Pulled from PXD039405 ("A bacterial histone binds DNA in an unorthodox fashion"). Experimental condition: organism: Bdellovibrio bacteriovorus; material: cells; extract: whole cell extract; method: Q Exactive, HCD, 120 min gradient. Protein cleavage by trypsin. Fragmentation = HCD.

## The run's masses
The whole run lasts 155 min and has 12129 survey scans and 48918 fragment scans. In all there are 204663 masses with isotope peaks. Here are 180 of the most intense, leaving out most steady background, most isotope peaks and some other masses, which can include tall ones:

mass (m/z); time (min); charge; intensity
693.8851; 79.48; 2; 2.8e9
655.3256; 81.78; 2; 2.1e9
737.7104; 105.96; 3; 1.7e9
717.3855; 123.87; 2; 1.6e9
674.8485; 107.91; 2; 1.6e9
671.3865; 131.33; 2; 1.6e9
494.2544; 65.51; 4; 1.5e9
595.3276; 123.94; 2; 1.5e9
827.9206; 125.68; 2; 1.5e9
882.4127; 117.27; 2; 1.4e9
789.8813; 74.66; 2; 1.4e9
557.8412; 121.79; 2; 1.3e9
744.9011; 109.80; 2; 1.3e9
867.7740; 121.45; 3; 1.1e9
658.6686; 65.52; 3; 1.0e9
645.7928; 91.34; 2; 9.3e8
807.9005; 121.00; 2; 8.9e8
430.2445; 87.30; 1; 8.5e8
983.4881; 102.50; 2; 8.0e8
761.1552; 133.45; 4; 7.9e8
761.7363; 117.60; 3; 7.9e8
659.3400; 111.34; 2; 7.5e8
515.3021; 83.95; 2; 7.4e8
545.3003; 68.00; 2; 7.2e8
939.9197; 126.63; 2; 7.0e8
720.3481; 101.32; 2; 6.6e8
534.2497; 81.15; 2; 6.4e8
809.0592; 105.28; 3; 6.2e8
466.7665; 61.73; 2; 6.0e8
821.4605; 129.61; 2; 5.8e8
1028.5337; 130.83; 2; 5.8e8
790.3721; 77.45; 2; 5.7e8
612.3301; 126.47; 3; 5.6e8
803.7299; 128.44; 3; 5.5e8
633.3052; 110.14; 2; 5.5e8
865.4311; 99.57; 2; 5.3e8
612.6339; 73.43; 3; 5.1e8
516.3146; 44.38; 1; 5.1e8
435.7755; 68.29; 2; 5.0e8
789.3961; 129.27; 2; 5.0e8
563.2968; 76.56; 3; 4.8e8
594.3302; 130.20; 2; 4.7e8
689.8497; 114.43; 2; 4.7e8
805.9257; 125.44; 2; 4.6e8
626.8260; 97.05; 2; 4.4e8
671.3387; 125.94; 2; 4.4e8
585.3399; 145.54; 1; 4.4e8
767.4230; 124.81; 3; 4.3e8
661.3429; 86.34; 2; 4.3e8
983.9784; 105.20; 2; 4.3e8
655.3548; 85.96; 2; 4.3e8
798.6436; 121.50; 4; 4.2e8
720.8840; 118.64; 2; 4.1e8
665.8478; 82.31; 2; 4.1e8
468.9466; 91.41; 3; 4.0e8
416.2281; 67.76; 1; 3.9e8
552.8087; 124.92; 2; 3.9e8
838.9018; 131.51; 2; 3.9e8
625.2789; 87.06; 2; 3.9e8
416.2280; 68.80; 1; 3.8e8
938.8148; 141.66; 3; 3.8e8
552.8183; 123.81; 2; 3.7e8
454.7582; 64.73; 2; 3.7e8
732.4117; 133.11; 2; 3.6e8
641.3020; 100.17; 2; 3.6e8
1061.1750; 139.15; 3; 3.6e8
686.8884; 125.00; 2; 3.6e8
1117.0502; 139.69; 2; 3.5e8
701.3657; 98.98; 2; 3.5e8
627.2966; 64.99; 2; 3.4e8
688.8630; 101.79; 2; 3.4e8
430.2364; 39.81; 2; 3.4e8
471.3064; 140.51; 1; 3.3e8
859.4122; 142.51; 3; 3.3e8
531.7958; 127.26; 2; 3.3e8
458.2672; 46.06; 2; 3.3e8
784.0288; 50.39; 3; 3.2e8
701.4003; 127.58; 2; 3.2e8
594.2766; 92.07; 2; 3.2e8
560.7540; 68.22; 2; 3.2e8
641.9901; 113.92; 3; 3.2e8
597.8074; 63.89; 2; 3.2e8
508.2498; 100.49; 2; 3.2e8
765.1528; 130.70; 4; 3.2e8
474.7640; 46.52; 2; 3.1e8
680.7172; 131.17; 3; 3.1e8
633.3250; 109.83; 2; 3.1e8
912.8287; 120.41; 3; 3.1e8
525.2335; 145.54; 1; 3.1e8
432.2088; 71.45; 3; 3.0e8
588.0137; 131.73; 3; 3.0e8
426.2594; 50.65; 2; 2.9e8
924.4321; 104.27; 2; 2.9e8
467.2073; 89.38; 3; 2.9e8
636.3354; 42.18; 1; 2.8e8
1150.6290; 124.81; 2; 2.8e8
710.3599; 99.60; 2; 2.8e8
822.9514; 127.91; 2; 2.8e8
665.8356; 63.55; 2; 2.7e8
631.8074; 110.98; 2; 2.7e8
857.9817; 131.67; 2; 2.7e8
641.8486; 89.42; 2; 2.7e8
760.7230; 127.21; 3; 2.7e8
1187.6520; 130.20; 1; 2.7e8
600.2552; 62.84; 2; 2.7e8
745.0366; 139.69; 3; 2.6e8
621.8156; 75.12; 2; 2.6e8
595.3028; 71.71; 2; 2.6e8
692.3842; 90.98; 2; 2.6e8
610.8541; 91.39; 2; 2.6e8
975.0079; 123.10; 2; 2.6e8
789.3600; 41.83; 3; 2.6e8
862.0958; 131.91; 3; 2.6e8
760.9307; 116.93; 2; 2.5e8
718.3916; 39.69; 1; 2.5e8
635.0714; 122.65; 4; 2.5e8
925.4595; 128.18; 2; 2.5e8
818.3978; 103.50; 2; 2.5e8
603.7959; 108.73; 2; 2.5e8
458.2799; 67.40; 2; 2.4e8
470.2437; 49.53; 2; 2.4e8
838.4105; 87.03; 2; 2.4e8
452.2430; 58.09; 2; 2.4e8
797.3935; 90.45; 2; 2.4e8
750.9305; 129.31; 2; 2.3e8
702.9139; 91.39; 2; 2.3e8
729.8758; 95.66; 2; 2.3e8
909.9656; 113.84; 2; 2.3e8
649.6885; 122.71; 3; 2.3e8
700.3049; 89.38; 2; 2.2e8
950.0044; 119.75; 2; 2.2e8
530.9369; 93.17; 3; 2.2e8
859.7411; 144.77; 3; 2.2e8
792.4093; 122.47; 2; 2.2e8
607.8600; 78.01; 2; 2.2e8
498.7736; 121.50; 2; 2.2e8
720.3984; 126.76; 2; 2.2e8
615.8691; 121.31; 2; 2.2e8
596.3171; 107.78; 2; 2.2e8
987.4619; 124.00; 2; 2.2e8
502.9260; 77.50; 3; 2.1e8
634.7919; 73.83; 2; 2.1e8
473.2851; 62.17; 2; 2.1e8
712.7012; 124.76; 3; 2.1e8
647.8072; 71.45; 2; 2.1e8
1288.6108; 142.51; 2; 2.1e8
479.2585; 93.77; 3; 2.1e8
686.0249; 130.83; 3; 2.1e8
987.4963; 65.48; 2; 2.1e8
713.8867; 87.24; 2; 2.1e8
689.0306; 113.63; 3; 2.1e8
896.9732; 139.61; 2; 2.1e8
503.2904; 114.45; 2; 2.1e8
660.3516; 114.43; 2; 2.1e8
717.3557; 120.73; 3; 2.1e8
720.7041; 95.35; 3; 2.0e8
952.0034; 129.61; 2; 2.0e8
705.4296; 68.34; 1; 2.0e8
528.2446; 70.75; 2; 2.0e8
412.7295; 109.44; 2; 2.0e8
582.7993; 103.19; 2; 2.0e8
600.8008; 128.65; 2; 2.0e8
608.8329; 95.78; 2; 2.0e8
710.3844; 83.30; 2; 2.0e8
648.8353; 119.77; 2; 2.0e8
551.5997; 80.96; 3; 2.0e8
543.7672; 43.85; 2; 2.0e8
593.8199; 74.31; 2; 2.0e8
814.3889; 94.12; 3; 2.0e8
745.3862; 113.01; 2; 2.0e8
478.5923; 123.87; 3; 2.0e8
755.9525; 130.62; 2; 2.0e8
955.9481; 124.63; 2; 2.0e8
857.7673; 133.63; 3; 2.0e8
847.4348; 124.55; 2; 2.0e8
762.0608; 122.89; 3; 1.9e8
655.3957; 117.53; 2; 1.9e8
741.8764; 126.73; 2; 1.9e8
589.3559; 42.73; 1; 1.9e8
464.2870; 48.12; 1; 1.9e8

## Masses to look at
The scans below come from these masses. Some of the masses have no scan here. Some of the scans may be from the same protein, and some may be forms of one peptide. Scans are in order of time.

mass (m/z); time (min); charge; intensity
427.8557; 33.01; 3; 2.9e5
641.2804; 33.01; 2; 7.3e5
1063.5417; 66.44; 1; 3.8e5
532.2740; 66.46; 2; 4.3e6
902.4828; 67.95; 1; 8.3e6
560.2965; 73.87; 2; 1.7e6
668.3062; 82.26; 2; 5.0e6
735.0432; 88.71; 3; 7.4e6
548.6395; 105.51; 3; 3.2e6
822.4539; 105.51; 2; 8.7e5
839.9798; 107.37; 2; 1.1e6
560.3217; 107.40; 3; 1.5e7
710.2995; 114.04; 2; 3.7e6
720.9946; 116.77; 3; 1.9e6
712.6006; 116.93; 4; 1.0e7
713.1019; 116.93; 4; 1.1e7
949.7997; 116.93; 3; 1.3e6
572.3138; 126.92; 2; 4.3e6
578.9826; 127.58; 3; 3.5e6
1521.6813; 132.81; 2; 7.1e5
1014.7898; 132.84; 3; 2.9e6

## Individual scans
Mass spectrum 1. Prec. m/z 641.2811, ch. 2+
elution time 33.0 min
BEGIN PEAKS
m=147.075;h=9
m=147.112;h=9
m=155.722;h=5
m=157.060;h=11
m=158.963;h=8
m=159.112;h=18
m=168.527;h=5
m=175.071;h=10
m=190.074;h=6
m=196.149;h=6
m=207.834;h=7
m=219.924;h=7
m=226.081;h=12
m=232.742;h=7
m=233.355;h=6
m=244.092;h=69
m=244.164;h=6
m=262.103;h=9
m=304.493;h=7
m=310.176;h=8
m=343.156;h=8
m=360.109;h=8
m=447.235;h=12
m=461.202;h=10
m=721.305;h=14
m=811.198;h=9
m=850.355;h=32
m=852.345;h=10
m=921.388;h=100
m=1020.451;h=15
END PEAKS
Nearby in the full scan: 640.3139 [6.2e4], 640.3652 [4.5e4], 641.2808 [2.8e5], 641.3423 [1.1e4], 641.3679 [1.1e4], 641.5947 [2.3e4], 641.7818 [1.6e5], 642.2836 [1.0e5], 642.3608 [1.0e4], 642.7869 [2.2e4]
Assigned peaks:
y1 147.112
y2 310.176
y3 447.235
y5 721.305
y6 850.355
y7 921.388
y7(2+) 461.202
y8 1020.451
b2 175.071
b3 262.103
b2-H2O 157.060
b3-H2O 244.092
b4-H2O 343.156
a2 147.075
Rank 1: SSSVAENC(cam)HYK
Confidence: firm

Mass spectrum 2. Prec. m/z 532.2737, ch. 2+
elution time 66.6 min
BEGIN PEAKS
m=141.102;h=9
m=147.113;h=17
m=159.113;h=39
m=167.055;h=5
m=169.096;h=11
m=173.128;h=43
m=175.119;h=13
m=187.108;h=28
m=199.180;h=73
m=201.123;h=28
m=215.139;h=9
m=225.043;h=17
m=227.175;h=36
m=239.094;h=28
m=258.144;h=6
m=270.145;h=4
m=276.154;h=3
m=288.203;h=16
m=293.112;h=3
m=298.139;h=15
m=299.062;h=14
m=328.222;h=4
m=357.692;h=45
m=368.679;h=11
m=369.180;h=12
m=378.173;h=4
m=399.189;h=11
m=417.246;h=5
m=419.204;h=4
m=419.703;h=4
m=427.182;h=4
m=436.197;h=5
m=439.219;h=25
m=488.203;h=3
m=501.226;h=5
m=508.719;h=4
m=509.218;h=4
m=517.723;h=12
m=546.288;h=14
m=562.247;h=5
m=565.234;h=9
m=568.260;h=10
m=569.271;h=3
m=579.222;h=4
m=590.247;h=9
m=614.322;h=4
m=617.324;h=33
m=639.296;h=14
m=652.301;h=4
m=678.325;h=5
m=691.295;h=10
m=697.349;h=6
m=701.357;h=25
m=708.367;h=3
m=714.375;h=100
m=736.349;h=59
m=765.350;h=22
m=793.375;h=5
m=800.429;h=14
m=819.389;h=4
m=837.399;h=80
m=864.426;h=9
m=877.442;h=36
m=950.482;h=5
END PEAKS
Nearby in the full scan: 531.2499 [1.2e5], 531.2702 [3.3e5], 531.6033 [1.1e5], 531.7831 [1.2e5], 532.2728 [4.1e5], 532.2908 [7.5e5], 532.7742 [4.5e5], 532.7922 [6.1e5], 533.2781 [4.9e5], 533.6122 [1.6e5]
Assigned peaks:
y1 175.119
y2 288.203
y3 417.246
y4 546.288
y5 617.324
y6 714.375
y6(2+) 357.692
y7 877.442
y7(2+) 439.219
b2 187.108
y6-NH3 697.349
b2-H2O 169.096
a2 159.113
internal PAE 298.139
internal PAEE 427.182
Rank 1: SVYPAEEIR
Confidence: firm
Probable second peptide in the scan: IITPAEYEK (2+), giving y1 147.113, b2 227.175, y2 276.154, b3 328.222, y4 568.260, y5 639.296, y6 736.349, y7 837.399, y8 950.482

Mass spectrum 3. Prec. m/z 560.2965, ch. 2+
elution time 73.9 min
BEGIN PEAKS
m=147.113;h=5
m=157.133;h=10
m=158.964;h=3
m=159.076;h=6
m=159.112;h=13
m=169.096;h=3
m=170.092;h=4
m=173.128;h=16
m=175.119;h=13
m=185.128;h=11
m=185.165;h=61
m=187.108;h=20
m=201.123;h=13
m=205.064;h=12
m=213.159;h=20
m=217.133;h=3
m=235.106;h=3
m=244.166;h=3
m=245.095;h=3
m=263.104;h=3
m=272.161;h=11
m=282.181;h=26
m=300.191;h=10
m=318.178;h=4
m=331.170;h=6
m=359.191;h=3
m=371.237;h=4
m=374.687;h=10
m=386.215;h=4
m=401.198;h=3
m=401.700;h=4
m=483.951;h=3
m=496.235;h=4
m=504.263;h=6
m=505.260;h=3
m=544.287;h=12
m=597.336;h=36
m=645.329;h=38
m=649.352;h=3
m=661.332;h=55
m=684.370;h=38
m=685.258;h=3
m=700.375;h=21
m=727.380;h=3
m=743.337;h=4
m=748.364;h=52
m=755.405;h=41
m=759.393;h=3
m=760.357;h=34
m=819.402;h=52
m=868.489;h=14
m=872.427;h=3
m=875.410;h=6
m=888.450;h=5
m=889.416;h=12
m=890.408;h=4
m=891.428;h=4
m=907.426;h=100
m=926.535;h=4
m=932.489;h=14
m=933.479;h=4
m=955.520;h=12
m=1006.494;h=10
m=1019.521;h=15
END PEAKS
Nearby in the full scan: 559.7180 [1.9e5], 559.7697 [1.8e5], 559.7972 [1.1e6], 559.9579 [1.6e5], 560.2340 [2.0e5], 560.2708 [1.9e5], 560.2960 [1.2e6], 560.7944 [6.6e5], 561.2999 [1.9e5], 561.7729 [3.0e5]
Assigned peaks:
y1 175.119
y4 386.215
y6 544.287
y7 645.329
y8 760.357
y9 907.426
y10 1006.494
b2 213.159
y8-NH3 743.337
y9-H2O 889.416
a2 185.165
Rank 1: IVFDTGTGGPR
Confidence: good

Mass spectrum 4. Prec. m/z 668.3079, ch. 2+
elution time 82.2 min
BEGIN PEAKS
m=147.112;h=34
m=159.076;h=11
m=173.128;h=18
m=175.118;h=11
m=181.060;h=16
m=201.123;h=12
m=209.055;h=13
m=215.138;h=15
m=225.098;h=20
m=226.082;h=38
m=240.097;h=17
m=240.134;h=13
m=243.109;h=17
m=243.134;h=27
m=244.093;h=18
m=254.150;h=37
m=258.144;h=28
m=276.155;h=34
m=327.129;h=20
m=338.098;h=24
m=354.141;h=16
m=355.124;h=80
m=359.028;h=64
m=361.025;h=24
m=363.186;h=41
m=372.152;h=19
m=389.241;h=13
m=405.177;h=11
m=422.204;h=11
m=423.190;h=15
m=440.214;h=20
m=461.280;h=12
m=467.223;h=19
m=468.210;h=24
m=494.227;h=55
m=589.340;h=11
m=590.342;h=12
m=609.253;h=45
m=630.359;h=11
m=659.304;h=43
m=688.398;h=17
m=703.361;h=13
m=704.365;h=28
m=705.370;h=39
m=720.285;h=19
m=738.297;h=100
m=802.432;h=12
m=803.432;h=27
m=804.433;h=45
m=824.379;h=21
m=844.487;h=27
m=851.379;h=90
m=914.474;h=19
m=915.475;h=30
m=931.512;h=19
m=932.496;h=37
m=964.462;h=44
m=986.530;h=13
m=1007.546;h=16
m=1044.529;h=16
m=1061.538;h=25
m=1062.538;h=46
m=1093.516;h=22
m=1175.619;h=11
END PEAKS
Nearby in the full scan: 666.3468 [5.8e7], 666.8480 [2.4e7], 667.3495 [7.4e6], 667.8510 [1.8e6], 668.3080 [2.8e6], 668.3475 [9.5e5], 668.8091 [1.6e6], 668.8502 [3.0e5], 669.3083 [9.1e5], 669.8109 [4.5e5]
Assigned peaks:
y1 147.112
y2 276.155
y3 363.186
y4 494.227
y5 609.253
y6 738.297
y7 851.379
y8 964.462
y9 1093.516
b2 243.109
b3 372.152
y2-H2O 258.144
y6-H2O 720.285
b2-H2O 225.098
b2-NH3 226.082
b3-H2O 354.141
b3-NH3 355.124
b4-H2O 467.223
b4-NH3 468.210
b7-H2O 824.379
prec-H2O(2+) 659.304
internal EL-CO 215.138
internal EL 243.134
internal NE 244.093
Rank 1: QNELIEDMSEK
Confidence: firm

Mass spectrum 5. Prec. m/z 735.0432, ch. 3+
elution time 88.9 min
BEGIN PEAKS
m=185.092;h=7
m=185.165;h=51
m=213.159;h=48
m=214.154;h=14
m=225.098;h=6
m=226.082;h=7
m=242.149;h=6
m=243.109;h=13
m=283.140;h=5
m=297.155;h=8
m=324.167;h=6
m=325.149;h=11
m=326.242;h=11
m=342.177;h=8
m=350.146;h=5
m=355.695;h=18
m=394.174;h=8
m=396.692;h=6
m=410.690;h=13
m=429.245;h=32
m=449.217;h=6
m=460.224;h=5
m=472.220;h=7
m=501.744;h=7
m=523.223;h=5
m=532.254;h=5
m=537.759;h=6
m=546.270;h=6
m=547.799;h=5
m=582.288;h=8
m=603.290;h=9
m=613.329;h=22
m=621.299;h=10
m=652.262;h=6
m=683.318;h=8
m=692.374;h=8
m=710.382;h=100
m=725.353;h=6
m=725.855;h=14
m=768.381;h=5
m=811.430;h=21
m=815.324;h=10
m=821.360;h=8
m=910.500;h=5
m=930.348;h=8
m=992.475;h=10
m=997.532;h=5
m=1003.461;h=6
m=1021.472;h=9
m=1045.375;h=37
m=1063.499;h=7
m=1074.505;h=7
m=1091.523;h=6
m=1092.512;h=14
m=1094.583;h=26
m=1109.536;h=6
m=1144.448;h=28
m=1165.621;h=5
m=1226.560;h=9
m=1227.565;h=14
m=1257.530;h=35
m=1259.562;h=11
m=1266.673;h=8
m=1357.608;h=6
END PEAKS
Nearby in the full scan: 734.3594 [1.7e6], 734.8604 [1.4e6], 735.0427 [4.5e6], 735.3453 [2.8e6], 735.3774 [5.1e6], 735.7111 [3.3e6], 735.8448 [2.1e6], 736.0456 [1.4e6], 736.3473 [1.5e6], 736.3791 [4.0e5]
Assigned peaks:
y4 429.245
y6 613.329
y7 710.382
y7(2+) 355.695
y8 811.430
y9 910.500
y10 997.532
y11 1094.583
y11(2+) 547.799
y12 1165.621
y13 1266.673
b2 243.109
b3 342.177
b10 1109.536
y7-H2O 692.374
b2-H2O 225.098
b2-NH3 226.082
b3-H2O 324.167
b3-NH3 325.149
b4-NH3 472.220
b6-H2O 683.318
b7-NH3 821.360
b7-H2O(2+) 410.690
b8-H2O(2+) 460.224
b9-NH3 1021.472
b10-H2O 1091.523
b10-NH3 1092.512
b10-H2O(2+) 546.270
internal PS 185.092
internal PGQ 283.140
internal PDH 350.146
internal PDHV 449.217
internal PDHVTA 621.299
Rank 1: QNVFPDHVTAPSVTPPSPGQK
Confidence: firm

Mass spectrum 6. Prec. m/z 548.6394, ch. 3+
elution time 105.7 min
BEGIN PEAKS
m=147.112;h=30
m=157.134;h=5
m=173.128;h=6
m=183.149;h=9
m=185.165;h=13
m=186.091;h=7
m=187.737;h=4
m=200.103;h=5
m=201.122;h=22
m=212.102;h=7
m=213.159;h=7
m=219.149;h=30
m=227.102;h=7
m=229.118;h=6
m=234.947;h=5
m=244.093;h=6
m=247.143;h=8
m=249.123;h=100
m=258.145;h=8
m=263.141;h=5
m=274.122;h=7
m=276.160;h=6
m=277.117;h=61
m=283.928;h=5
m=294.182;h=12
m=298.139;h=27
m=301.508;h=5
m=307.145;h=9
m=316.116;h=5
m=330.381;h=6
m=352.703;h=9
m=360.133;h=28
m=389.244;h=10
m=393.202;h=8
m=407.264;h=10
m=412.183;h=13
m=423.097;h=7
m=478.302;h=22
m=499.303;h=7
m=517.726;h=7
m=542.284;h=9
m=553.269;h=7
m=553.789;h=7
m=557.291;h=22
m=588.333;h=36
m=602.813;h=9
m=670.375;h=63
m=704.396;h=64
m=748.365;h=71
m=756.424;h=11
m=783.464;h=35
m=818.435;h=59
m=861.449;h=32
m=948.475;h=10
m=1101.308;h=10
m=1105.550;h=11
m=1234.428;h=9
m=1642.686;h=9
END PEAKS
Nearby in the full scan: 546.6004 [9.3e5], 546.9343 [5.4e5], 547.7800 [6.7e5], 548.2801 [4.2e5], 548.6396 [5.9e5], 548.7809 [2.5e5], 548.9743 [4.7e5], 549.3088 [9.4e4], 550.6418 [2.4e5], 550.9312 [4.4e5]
Assigned peaks:
y1 147.112
y3 389.244
y5 588.333
y6 748.365
y7 861.449
b5 557.291
b6 670.375
b7 783.464
y2-H2O 258.145
internal DEA 316.116
internal C(cam)AQ 360.133
Rank 1: KLDEALLLC(cam)AQLEK
Confidence: firm
Probable second peptide in the scan: FENPEALFK (2+), giving b2 277.117, y2 294.182, y3 407.264, y4 478.302, y6 704.396, y7 818.435

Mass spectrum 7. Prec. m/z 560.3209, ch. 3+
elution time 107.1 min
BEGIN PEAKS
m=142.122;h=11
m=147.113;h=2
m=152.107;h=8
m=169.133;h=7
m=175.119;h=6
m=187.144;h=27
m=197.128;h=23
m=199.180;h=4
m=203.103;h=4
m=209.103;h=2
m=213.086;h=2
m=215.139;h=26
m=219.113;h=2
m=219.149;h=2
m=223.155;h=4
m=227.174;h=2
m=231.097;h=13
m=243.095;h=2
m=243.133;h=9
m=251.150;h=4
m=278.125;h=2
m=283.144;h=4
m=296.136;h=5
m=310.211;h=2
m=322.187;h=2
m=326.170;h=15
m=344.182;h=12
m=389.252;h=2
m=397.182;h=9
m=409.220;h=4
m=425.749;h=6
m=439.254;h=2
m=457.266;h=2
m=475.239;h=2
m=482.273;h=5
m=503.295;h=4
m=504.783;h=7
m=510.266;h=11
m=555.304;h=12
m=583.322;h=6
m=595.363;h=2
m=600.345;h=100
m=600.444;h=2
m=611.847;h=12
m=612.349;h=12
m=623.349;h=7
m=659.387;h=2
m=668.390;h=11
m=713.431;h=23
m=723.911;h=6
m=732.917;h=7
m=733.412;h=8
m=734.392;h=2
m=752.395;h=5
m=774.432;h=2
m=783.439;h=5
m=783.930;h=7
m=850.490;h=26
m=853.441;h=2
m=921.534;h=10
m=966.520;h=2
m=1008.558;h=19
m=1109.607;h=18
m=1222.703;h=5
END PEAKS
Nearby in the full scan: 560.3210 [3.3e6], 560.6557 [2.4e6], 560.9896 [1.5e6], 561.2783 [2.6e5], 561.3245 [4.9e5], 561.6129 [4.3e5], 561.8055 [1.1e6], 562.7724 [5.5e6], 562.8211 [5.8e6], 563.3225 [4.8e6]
Assigned peaks:
y1 175.119
y3 389.252
y4 503.295
y5 600.345
y6 713.431
y7 850.490
y7(2+) 425.749
y8 921.534
y9 1008.558
y9(2+) 504.783
y10 1109.607
y10(2+) 555.304
y11 1222.703
y11(2+) 611.847
y12(2+) 668.390
y13(2+) 732.917
y14(2+) 783.439
b2 215.139
b3 344.182
b4 457.266
b9 966.520
y5-NH3 583.322
y12-H2O(2+) 659.387
y13-H2O(2+) 723.911
y14-H2O(2+) 774.432
b2-H2O 197.128
b3-H2O 326.170
b4-H2O 439.254
a2 187.144
internal LL-CO 199.180
internal TE-CO 203.103
internal AH 209.103
internal TE-H2O 213.086
internal HI-CO 223.155
internal LL 227.174
internal TE 231.097
internal EL 243.133
internal HI 251.150
internal SAH-H2O 278.125
internal SAH 296.136
internal AHI 322.187
internal TSAH 397.182
internal SAHI 409.220
y11(2+) 13C 612.349
y13(2+) 13C 733.412
Rank 1: LTELLTSAHIPNLTR
Confidence: firm

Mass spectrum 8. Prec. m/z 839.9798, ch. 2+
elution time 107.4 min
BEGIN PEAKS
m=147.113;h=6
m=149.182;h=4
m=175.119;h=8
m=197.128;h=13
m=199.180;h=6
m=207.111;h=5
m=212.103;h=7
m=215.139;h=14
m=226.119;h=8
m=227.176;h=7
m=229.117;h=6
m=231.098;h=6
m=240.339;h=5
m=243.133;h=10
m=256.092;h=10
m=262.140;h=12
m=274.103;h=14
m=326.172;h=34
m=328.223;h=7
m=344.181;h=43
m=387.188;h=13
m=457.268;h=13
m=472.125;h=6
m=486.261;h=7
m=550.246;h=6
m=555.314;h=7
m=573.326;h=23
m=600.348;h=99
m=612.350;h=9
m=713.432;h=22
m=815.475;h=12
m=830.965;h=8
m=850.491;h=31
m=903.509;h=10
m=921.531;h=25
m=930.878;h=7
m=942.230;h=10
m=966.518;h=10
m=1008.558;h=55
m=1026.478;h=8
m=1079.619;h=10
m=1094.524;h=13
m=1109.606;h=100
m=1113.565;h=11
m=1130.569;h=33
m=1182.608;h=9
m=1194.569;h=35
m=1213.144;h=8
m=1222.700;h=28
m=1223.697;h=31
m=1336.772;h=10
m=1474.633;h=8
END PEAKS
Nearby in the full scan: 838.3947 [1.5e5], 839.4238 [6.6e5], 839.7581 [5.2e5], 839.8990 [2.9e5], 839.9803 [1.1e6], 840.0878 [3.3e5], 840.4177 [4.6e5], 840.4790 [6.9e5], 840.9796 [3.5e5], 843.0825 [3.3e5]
Same neutral mass as scan 7, at another charge and at about the same time. The peaks in common include scan 7's y5, y6, y7, y8, y9, y10, y10(2+) and y11.
Assigned peaks:
y1 175.119
y5 600.348
y6 713.432
y7 850.491
y8 921.531
y9 1008.558
y10 1109.606
y10(2+) 555.314
y11 1222.700
b2 215.139
b3 344.181
b4 457.268
b9 966.518
b10 1079.619
y4-NH3 486.261
y8-H2O 903.509
b2-H2O 197.128
b3-H2O 326.172
prec-H2O(2+) 830.965
internal LL-CO 199.180
internal PN 212.103
internal LL 227.176
internal TE 231.098
internal EL 243.133
internal LLT 328.223
y11 13C 1223.697
Rank 1: LTELLTSAHIPNLTR
Confidence: firm

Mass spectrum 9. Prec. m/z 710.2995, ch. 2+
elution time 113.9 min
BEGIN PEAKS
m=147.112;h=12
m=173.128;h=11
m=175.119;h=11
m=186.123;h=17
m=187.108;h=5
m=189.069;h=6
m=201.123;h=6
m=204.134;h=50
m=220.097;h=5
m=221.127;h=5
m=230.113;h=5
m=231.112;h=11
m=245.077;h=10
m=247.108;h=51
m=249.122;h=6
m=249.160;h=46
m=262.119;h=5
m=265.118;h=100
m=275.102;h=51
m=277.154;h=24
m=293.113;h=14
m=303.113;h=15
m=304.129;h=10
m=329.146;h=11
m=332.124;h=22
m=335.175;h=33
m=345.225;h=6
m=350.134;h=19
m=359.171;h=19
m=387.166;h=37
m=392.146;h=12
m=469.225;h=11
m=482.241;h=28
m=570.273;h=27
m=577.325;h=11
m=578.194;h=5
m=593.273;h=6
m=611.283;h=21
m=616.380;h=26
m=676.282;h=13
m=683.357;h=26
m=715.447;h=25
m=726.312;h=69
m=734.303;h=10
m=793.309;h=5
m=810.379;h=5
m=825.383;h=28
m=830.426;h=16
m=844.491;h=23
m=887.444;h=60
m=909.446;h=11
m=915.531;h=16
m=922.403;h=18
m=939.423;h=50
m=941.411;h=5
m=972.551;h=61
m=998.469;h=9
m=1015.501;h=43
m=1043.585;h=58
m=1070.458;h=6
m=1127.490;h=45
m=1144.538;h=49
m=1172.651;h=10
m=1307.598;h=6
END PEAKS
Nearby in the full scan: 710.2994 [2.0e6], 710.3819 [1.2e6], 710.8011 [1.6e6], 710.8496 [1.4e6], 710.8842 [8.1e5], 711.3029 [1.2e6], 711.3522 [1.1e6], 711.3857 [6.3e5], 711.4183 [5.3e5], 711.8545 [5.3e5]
Assigned peaks:
y1 147.112
y2 204.134
y3 335.175
y4 482.241
y5 611.283
y6 726.312
y7 825.383
y8 939.423
y9 1070.458
y10 1127.490
b2 293.113
b3 350.134
y2-H2O 186.123
y2-NH3 187.108
y5-H2O 593.273
y8-NH3 922.403
b2-H2O 275.102
b3-H2O 332.124
b5-NH3 578.194
b6-H2O 676.282
a2 265.118
internal GM 189.069
internal DE 245.077
internal GMN 303.113
internal NVD 329.146
internal DEF 392.146
Rank 1: EYGMNVDEFMGK
Confidence: firm
Probable second peptide in the scan: FTQAGAEVSALLGR (2+), giving y1 175.119, b2 249.122, y3 345.225, y6 616.380, y7 715.447, y8 844.491, y10 972.551, y11 1043.585

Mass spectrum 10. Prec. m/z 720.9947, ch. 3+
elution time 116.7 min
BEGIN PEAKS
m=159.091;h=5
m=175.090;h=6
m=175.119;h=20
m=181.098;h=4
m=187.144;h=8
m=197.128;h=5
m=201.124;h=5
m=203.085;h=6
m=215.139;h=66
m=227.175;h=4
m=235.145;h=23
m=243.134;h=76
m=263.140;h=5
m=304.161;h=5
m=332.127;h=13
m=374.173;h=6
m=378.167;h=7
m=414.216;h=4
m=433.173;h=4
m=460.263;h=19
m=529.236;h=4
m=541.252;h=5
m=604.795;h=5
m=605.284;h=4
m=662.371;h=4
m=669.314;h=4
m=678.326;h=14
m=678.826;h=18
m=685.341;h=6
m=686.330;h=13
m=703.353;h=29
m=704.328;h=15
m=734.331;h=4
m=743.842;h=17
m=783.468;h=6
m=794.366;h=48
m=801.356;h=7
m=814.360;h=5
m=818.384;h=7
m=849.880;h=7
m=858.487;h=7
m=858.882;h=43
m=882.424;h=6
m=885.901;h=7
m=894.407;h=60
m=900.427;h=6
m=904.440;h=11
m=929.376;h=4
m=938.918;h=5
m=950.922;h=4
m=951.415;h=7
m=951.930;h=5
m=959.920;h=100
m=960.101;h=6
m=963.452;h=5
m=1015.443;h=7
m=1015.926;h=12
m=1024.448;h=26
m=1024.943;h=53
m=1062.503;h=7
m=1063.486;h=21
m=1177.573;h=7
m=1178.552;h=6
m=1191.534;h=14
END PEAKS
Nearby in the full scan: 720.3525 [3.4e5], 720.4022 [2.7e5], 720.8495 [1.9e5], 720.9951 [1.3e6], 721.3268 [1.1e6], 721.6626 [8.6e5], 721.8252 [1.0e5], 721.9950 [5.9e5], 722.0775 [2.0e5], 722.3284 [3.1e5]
Assigned peaks:
y1 175.119
y2 304.161
y3 460.263
y5 703.353
y6 818.384
y9(2+) 604.795
y10(2+) 678.326
y11(2+) 743.842
y12(2+) 794.366
y13(2+) 858.882
y14(2+) 894.407
y15(2+) 959.920
y16(2+) 1024.448
b2 243.134
b3 374.173
y5-H2O 685.341
y5-NH3 686.330
y6-NH3 801.356
y7-NH3 900.427
y8-H2O 1062.503
y8-NH3 1063.486
y9-NH3 1191.534
y10-H2O(2+) 669.314
y13-H2O(2+) 849.880
y14-NH3(2+) 885.901
y15-H2O(2+) 950.922
y15-NH3(2+) 951.415
y16-H2O(2+) 1015.443
y16-NH3(2+) 1015.926
a2 215.139
internal MA-CO 175.090
internal MA 203.085
internal YV-CO 235.145
internal YV 263.140
internal EMA 332.127
internal YVD 378.167
internal MAET 433.173
internal QDRE 529.236
y10(2+) 13C 678.826
y16(2+) 13C 1024.943
Rank 1: IEMAETMFQYVDQDRER
Confidence: firm

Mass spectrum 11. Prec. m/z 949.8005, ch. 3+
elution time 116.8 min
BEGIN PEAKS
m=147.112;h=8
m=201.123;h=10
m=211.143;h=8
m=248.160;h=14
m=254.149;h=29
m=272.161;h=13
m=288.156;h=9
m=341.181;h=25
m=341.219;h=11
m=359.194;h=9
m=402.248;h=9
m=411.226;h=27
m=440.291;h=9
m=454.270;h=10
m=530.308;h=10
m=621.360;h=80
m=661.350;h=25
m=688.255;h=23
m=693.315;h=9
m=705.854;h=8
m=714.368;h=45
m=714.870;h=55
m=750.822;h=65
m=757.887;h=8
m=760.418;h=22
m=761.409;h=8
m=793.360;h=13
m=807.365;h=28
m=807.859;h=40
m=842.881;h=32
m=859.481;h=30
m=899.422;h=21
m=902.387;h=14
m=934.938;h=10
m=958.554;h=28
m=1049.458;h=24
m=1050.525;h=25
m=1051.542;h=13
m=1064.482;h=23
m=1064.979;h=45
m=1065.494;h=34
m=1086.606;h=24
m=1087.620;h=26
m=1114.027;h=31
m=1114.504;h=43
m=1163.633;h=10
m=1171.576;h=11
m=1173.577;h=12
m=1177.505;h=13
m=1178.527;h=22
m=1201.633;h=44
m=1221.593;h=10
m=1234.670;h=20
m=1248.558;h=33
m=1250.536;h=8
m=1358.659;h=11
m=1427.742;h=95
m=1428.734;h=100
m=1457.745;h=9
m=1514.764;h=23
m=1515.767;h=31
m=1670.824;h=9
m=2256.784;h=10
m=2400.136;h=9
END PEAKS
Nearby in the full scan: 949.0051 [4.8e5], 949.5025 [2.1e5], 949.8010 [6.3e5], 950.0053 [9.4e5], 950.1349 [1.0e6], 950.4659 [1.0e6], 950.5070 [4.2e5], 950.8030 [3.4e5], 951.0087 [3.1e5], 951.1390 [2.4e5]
Assigned peaks:
y1 147.112
y2 248.160
y3 411.226
y5 621.360
y10 1163.633
y11 1234.670
b6 688.255
b8 902.387
b9 1049.458
b10 1177.505
b11 1248.558
b12(2+) 693.315
b13(2+) 750.822
b14(2+) 807.365
b15(2+) 842.881
b16(2+) 899.422
b19(2+) 1064.482
b20(2+) 1114.027
y4-NH3(2+) 254.149
internal ALS 272.161
b14(2+) 13C 807.859
b19(2+) 13C 1064.979
Rank 1: ADRDDDTIFQAHDIALSENVPLYTK
Confidence: firm

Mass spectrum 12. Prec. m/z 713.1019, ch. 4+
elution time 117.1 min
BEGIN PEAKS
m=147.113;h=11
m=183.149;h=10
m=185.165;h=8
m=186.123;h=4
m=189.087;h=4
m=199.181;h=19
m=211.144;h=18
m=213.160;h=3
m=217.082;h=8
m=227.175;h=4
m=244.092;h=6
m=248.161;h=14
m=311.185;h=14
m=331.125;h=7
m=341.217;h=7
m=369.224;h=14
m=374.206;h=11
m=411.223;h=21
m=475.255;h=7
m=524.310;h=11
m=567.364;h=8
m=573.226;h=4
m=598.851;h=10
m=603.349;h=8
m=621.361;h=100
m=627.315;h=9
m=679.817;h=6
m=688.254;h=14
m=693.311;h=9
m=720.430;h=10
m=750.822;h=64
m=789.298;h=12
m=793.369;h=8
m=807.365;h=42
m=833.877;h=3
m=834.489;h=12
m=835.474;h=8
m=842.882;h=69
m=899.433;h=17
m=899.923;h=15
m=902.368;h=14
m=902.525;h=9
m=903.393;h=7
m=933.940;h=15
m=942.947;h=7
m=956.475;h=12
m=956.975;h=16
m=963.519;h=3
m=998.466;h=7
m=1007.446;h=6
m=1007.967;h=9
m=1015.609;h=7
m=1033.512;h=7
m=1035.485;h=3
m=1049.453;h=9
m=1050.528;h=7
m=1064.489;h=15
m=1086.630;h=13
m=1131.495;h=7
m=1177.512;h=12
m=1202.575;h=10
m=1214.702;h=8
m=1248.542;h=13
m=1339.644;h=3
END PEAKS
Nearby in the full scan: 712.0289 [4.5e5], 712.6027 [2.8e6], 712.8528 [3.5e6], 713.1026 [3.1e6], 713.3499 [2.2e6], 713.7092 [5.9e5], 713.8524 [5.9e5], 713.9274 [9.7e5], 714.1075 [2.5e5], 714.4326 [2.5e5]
Assigned peaks:
y1 147.113
y2 248.161
y3 411.223
y4 524.310
y5 621.361
y5(2+) 311.185
y6 720.430
y8 963.519
b5 573.226
b6 688.254
b7 789.298
b9 1049.453
b10 1177.512
b11 1248.542
b12(2+) 693.311
b13(2+) 750.822
b14(2+) 807.365
b15(2+) 842.882
b16(2+) 899.433
b17(2+) 942.947
b19(2+) 1064.489
y5-H2O 603.349
y9-NH3 1033.512
b15-H2O(2+) 833.877
b17-H2O(2+) 933.940
b18-H2O(2+) 998.466
internal PL-CO 183.149
internal DT-CO 189.087
internal PL 211.144
internal DT 217.082
internal EN 244.092
internal SEN 331.125
internal PLY 374.206
internal PLYT 475.255
Rank 1: ADRDDDTIFQAHDIALSENVPLYTK picked at isotope +2
Confidence: firm

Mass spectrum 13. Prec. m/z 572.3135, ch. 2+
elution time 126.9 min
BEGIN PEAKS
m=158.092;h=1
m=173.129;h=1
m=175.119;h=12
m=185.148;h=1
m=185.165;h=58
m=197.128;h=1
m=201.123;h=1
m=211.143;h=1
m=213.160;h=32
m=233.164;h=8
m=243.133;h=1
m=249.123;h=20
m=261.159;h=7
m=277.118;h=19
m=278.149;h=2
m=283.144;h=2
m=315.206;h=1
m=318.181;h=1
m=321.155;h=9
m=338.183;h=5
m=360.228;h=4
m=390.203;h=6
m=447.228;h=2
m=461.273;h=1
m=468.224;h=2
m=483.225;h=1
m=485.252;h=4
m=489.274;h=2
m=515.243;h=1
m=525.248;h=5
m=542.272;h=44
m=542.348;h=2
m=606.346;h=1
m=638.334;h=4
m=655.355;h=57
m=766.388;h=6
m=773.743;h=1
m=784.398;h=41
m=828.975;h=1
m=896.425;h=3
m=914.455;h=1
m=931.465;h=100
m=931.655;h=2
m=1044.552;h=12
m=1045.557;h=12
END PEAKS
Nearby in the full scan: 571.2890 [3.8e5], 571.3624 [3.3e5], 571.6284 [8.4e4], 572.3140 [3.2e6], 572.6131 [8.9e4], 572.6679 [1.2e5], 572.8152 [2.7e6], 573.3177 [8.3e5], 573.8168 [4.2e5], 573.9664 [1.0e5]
Assigned peaks:
y1 175.119
y2 338.183
y3 485.252
y4 542.272
y5 655.355
y6 784.398
y7 931.465
y8 1044.552
b2 213.160
b3 360.228
b4 489.274
y1-NH3 158.092
y2-NH3 321.155
y3-NH3 468.224
y4-NH3 525.248
y5-NH3 638.334
y6-H2O 766.388
a2 185.165
a4 461.273
internal LF-CO 233.164
internal EL 243.133
internal FE-CO 249.123
internal LF 261.159
internal FE 277.118
internal LGF 318.181
internal LFE 390.203
y8 13C 1045.557
Rank 1: VLFELGFYR
Confidence: firm

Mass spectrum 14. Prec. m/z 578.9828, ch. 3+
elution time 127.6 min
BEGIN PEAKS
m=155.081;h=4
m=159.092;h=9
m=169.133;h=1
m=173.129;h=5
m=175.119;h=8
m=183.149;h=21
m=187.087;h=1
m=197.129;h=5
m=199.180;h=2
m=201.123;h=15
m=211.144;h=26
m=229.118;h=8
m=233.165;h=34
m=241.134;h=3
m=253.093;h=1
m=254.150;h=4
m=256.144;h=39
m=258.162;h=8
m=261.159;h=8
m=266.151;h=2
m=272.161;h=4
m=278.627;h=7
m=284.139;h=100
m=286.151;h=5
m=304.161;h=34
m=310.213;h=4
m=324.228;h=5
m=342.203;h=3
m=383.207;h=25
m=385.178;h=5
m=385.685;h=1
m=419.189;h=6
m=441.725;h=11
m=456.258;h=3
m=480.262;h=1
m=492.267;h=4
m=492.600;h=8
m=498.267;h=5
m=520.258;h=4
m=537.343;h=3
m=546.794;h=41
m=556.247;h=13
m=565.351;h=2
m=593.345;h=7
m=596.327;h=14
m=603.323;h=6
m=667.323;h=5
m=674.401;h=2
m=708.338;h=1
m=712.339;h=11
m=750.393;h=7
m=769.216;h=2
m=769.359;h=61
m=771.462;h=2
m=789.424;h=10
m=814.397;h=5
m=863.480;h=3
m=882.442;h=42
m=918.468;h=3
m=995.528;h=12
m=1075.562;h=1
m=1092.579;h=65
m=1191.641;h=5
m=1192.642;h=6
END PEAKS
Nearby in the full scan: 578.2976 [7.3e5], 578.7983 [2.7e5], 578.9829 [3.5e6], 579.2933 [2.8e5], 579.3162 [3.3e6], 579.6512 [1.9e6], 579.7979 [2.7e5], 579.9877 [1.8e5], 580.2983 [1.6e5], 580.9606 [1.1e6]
Assigned peaks:
y1 175.119
y2 304.161
y3 419.189
y4 556.247
y4(2+) 278.627
y6 712.339
y7 769.359
y8 882.442
y8(2+) 441.725
y9 995.528
y9(2+) 498.267
y10 1092.579
y10(2+) 546.794
y11 1191.641
y11(2+) 596.327
y13(3+) 492.267
b2 261.159
y2-H2O 286.151
y10-NH3 1075.562
a2 233.165
internal VP-CO 169.133
internal LP-CO 183.149
internal VP 197.129
internal LP 211.144
internal HD 253.093
internal PW-CO 256.144
internal PW 284.139
internal VPL 310.213
internal PLI 324.228
internal PWV 383.207
internal PWVP 480.262
internal PLIGGV 537.343
internal PWVPL 593.345
imm. W 159.092
y11 13C 1192.642
Rank 1: FLPWVPLIGGVHDER
Confidence: firm

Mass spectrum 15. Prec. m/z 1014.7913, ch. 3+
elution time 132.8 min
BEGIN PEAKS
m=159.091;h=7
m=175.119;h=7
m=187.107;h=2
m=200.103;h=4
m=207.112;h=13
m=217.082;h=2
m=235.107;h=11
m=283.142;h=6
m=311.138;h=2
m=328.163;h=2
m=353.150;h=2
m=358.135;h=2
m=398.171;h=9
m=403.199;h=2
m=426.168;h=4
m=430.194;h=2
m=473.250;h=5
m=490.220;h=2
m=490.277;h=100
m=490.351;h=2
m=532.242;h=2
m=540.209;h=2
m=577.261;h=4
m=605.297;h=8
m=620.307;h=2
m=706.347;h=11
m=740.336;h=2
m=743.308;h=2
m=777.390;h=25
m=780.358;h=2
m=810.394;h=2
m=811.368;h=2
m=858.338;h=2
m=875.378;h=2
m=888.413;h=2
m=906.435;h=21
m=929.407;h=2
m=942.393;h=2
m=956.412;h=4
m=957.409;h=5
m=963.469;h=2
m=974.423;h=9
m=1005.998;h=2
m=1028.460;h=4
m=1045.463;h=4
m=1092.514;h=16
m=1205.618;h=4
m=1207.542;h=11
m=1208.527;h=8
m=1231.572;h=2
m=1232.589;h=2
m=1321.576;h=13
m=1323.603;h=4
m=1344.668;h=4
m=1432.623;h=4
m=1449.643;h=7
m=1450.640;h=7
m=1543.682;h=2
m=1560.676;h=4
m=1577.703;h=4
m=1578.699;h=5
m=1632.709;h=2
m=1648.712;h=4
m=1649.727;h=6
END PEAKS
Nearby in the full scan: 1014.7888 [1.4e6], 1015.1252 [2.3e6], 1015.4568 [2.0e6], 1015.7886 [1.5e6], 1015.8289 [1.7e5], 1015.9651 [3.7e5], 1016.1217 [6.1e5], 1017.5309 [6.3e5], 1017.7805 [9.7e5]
Assigned peaks:
y1 175.119
y4 490.277
y5 605.297
y6 706.347
y7 777.390
y8 906.435
y9 1092.514
y10 1207.542
y11 1321.576
y12 1449.643
y13 1577.703
y14 1648.712
b2 235.107
b3 398.171
b8 974.423
b9 1045.463
b10 1208.527
y4-NH3 473.250
y8-H2O 888.413
y12-NH3 1432.623
y13-NH3 1560.676
y13-H2O(2+) 780.358
b6-H2O 743.308
b7-NH3 858.338
b8-H2O 956.412
b8-NH3 957.409
a2 207.112
internal SV 187.107
internal AQ 200.103
internal DT 217.082
internal FY-CO 283.142
internal FY 311.138
internal AQQ 328.163
internal QND 358.135
internal YFD 426.168
internal DTNV 430.194
imm. W 159.091
y12 13C 1450.640
y13 13C 1578.699
y14 13C 1649.727
Rank 1: SFYFDTNVAYSVAQQNDWEATDPAFR
Confidence: firm

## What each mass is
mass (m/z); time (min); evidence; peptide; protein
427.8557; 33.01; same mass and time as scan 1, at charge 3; SSSVAENC(cam)HYK; Putative ribosomal protein N-acetyltransferase (Q6MNS3)
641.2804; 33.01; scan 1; SSSVAENC(cam)HYK; Putative ribosomal protein N-acetyltransferase (Q6MNS3)
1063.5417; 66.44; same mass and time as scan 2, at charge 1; SVYPAEEIR; Putative ribosomal protein N-acetyltransferase (Q6MNS3)
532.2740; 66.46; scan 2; SVYPAEEIR; Putative ribosomal protein N-acetyltransferase (Q6MNS3)
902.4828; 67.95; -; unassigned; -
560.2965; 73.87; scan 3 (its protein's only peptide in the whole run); IVFDTGTGGPR; Cell wall surface anchor family protein (Q6MJN8) (rests on one peptide)
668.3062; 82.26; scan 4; QNELIEDMSEK; Adventurous gliding motility protein R (A0A1Z3N9N5)
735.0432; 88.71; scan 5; QNVFPDHVTAPSVTPPSPGQK; Adventurous gliding motility protein R (A0A1Z3N9N5)
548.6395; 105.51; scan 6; KLDEALLLC(cam)AQLEK; Adventurous gliding motility protein R (A0A1Z3N9N5)
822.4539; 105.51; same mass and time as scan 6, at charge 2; KLDEALLLC(cam)AQLEK; Adventurous gliding motility protein R (A0A1Z3N9N5)
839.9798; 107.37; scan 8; LTELLTSAHIPNLTR; Adventurous gliding motility protein R (A0A1Z3N9N5)
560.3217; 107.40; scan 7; LTELLTSAHIPNLTR; Adventurous gliding motility protein R (A0A1Z3N9N5)
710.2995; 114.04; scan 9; EYGMNVDEFMGK; Adventurous gliding motility protein R (A0A1Z3N9N5)
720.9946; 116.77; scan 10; IEMAETMFQYVDQDRER; Putative ribosomal protein N-acetyltransferase (Q6MNS3)
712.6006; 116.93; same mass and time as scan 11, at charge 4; ADRDDDTIFQAHDIALSENVPLYTK; Adventurous gliding motility protein R (A0A1Z3N9N5)
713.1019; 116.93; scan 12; ADRDDDTIFQAHDIALSENVPLYTK picked at isotope +2; Adventurous gliding motility protein R (A0A1Z3N9N5)
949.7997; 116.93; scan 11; ADRDDDTIFQAHDIALSENVPLYTK; Adventurous gliding motility protein R (A0A1Z3N9N5)
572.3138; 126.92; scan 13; VLFELGFYR; Putative ribosomal protein N-acetyltransferase (Q6MNS3)
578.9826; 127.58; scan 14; FLPWVPLIGGVHDER; Putative ribosomal protein N-acetyltransferase (Q6MNS3)
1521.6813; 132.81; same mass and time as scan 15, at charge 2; SFYFDTNVAYSVAQQNDWEATDPAFR; lamB
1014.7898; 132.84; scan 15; SFYFDTNVAYSVAQQNDWEATDPAFR; lamB

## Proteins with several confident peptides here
- Scans 1, 2, 10, 13 and 14: 5 peptides of Putative ribosomal protein N-acetyltransferase (Bd1164, Q6MNS3). These scans cover residues 3-11, 22-38, 42-56, 126-134 and 146-156 of its 184 residues.
- Scans 4, 5, 6, 7, 8, 9, 11 and 12: 6 peptides of Adventurous gliding motility protein R (B9G79_11415, A0A1Z3N9N5). These scans cover residues 39-50, 59-72, 86-110, 185-195 and 199-234 of its 236 residues.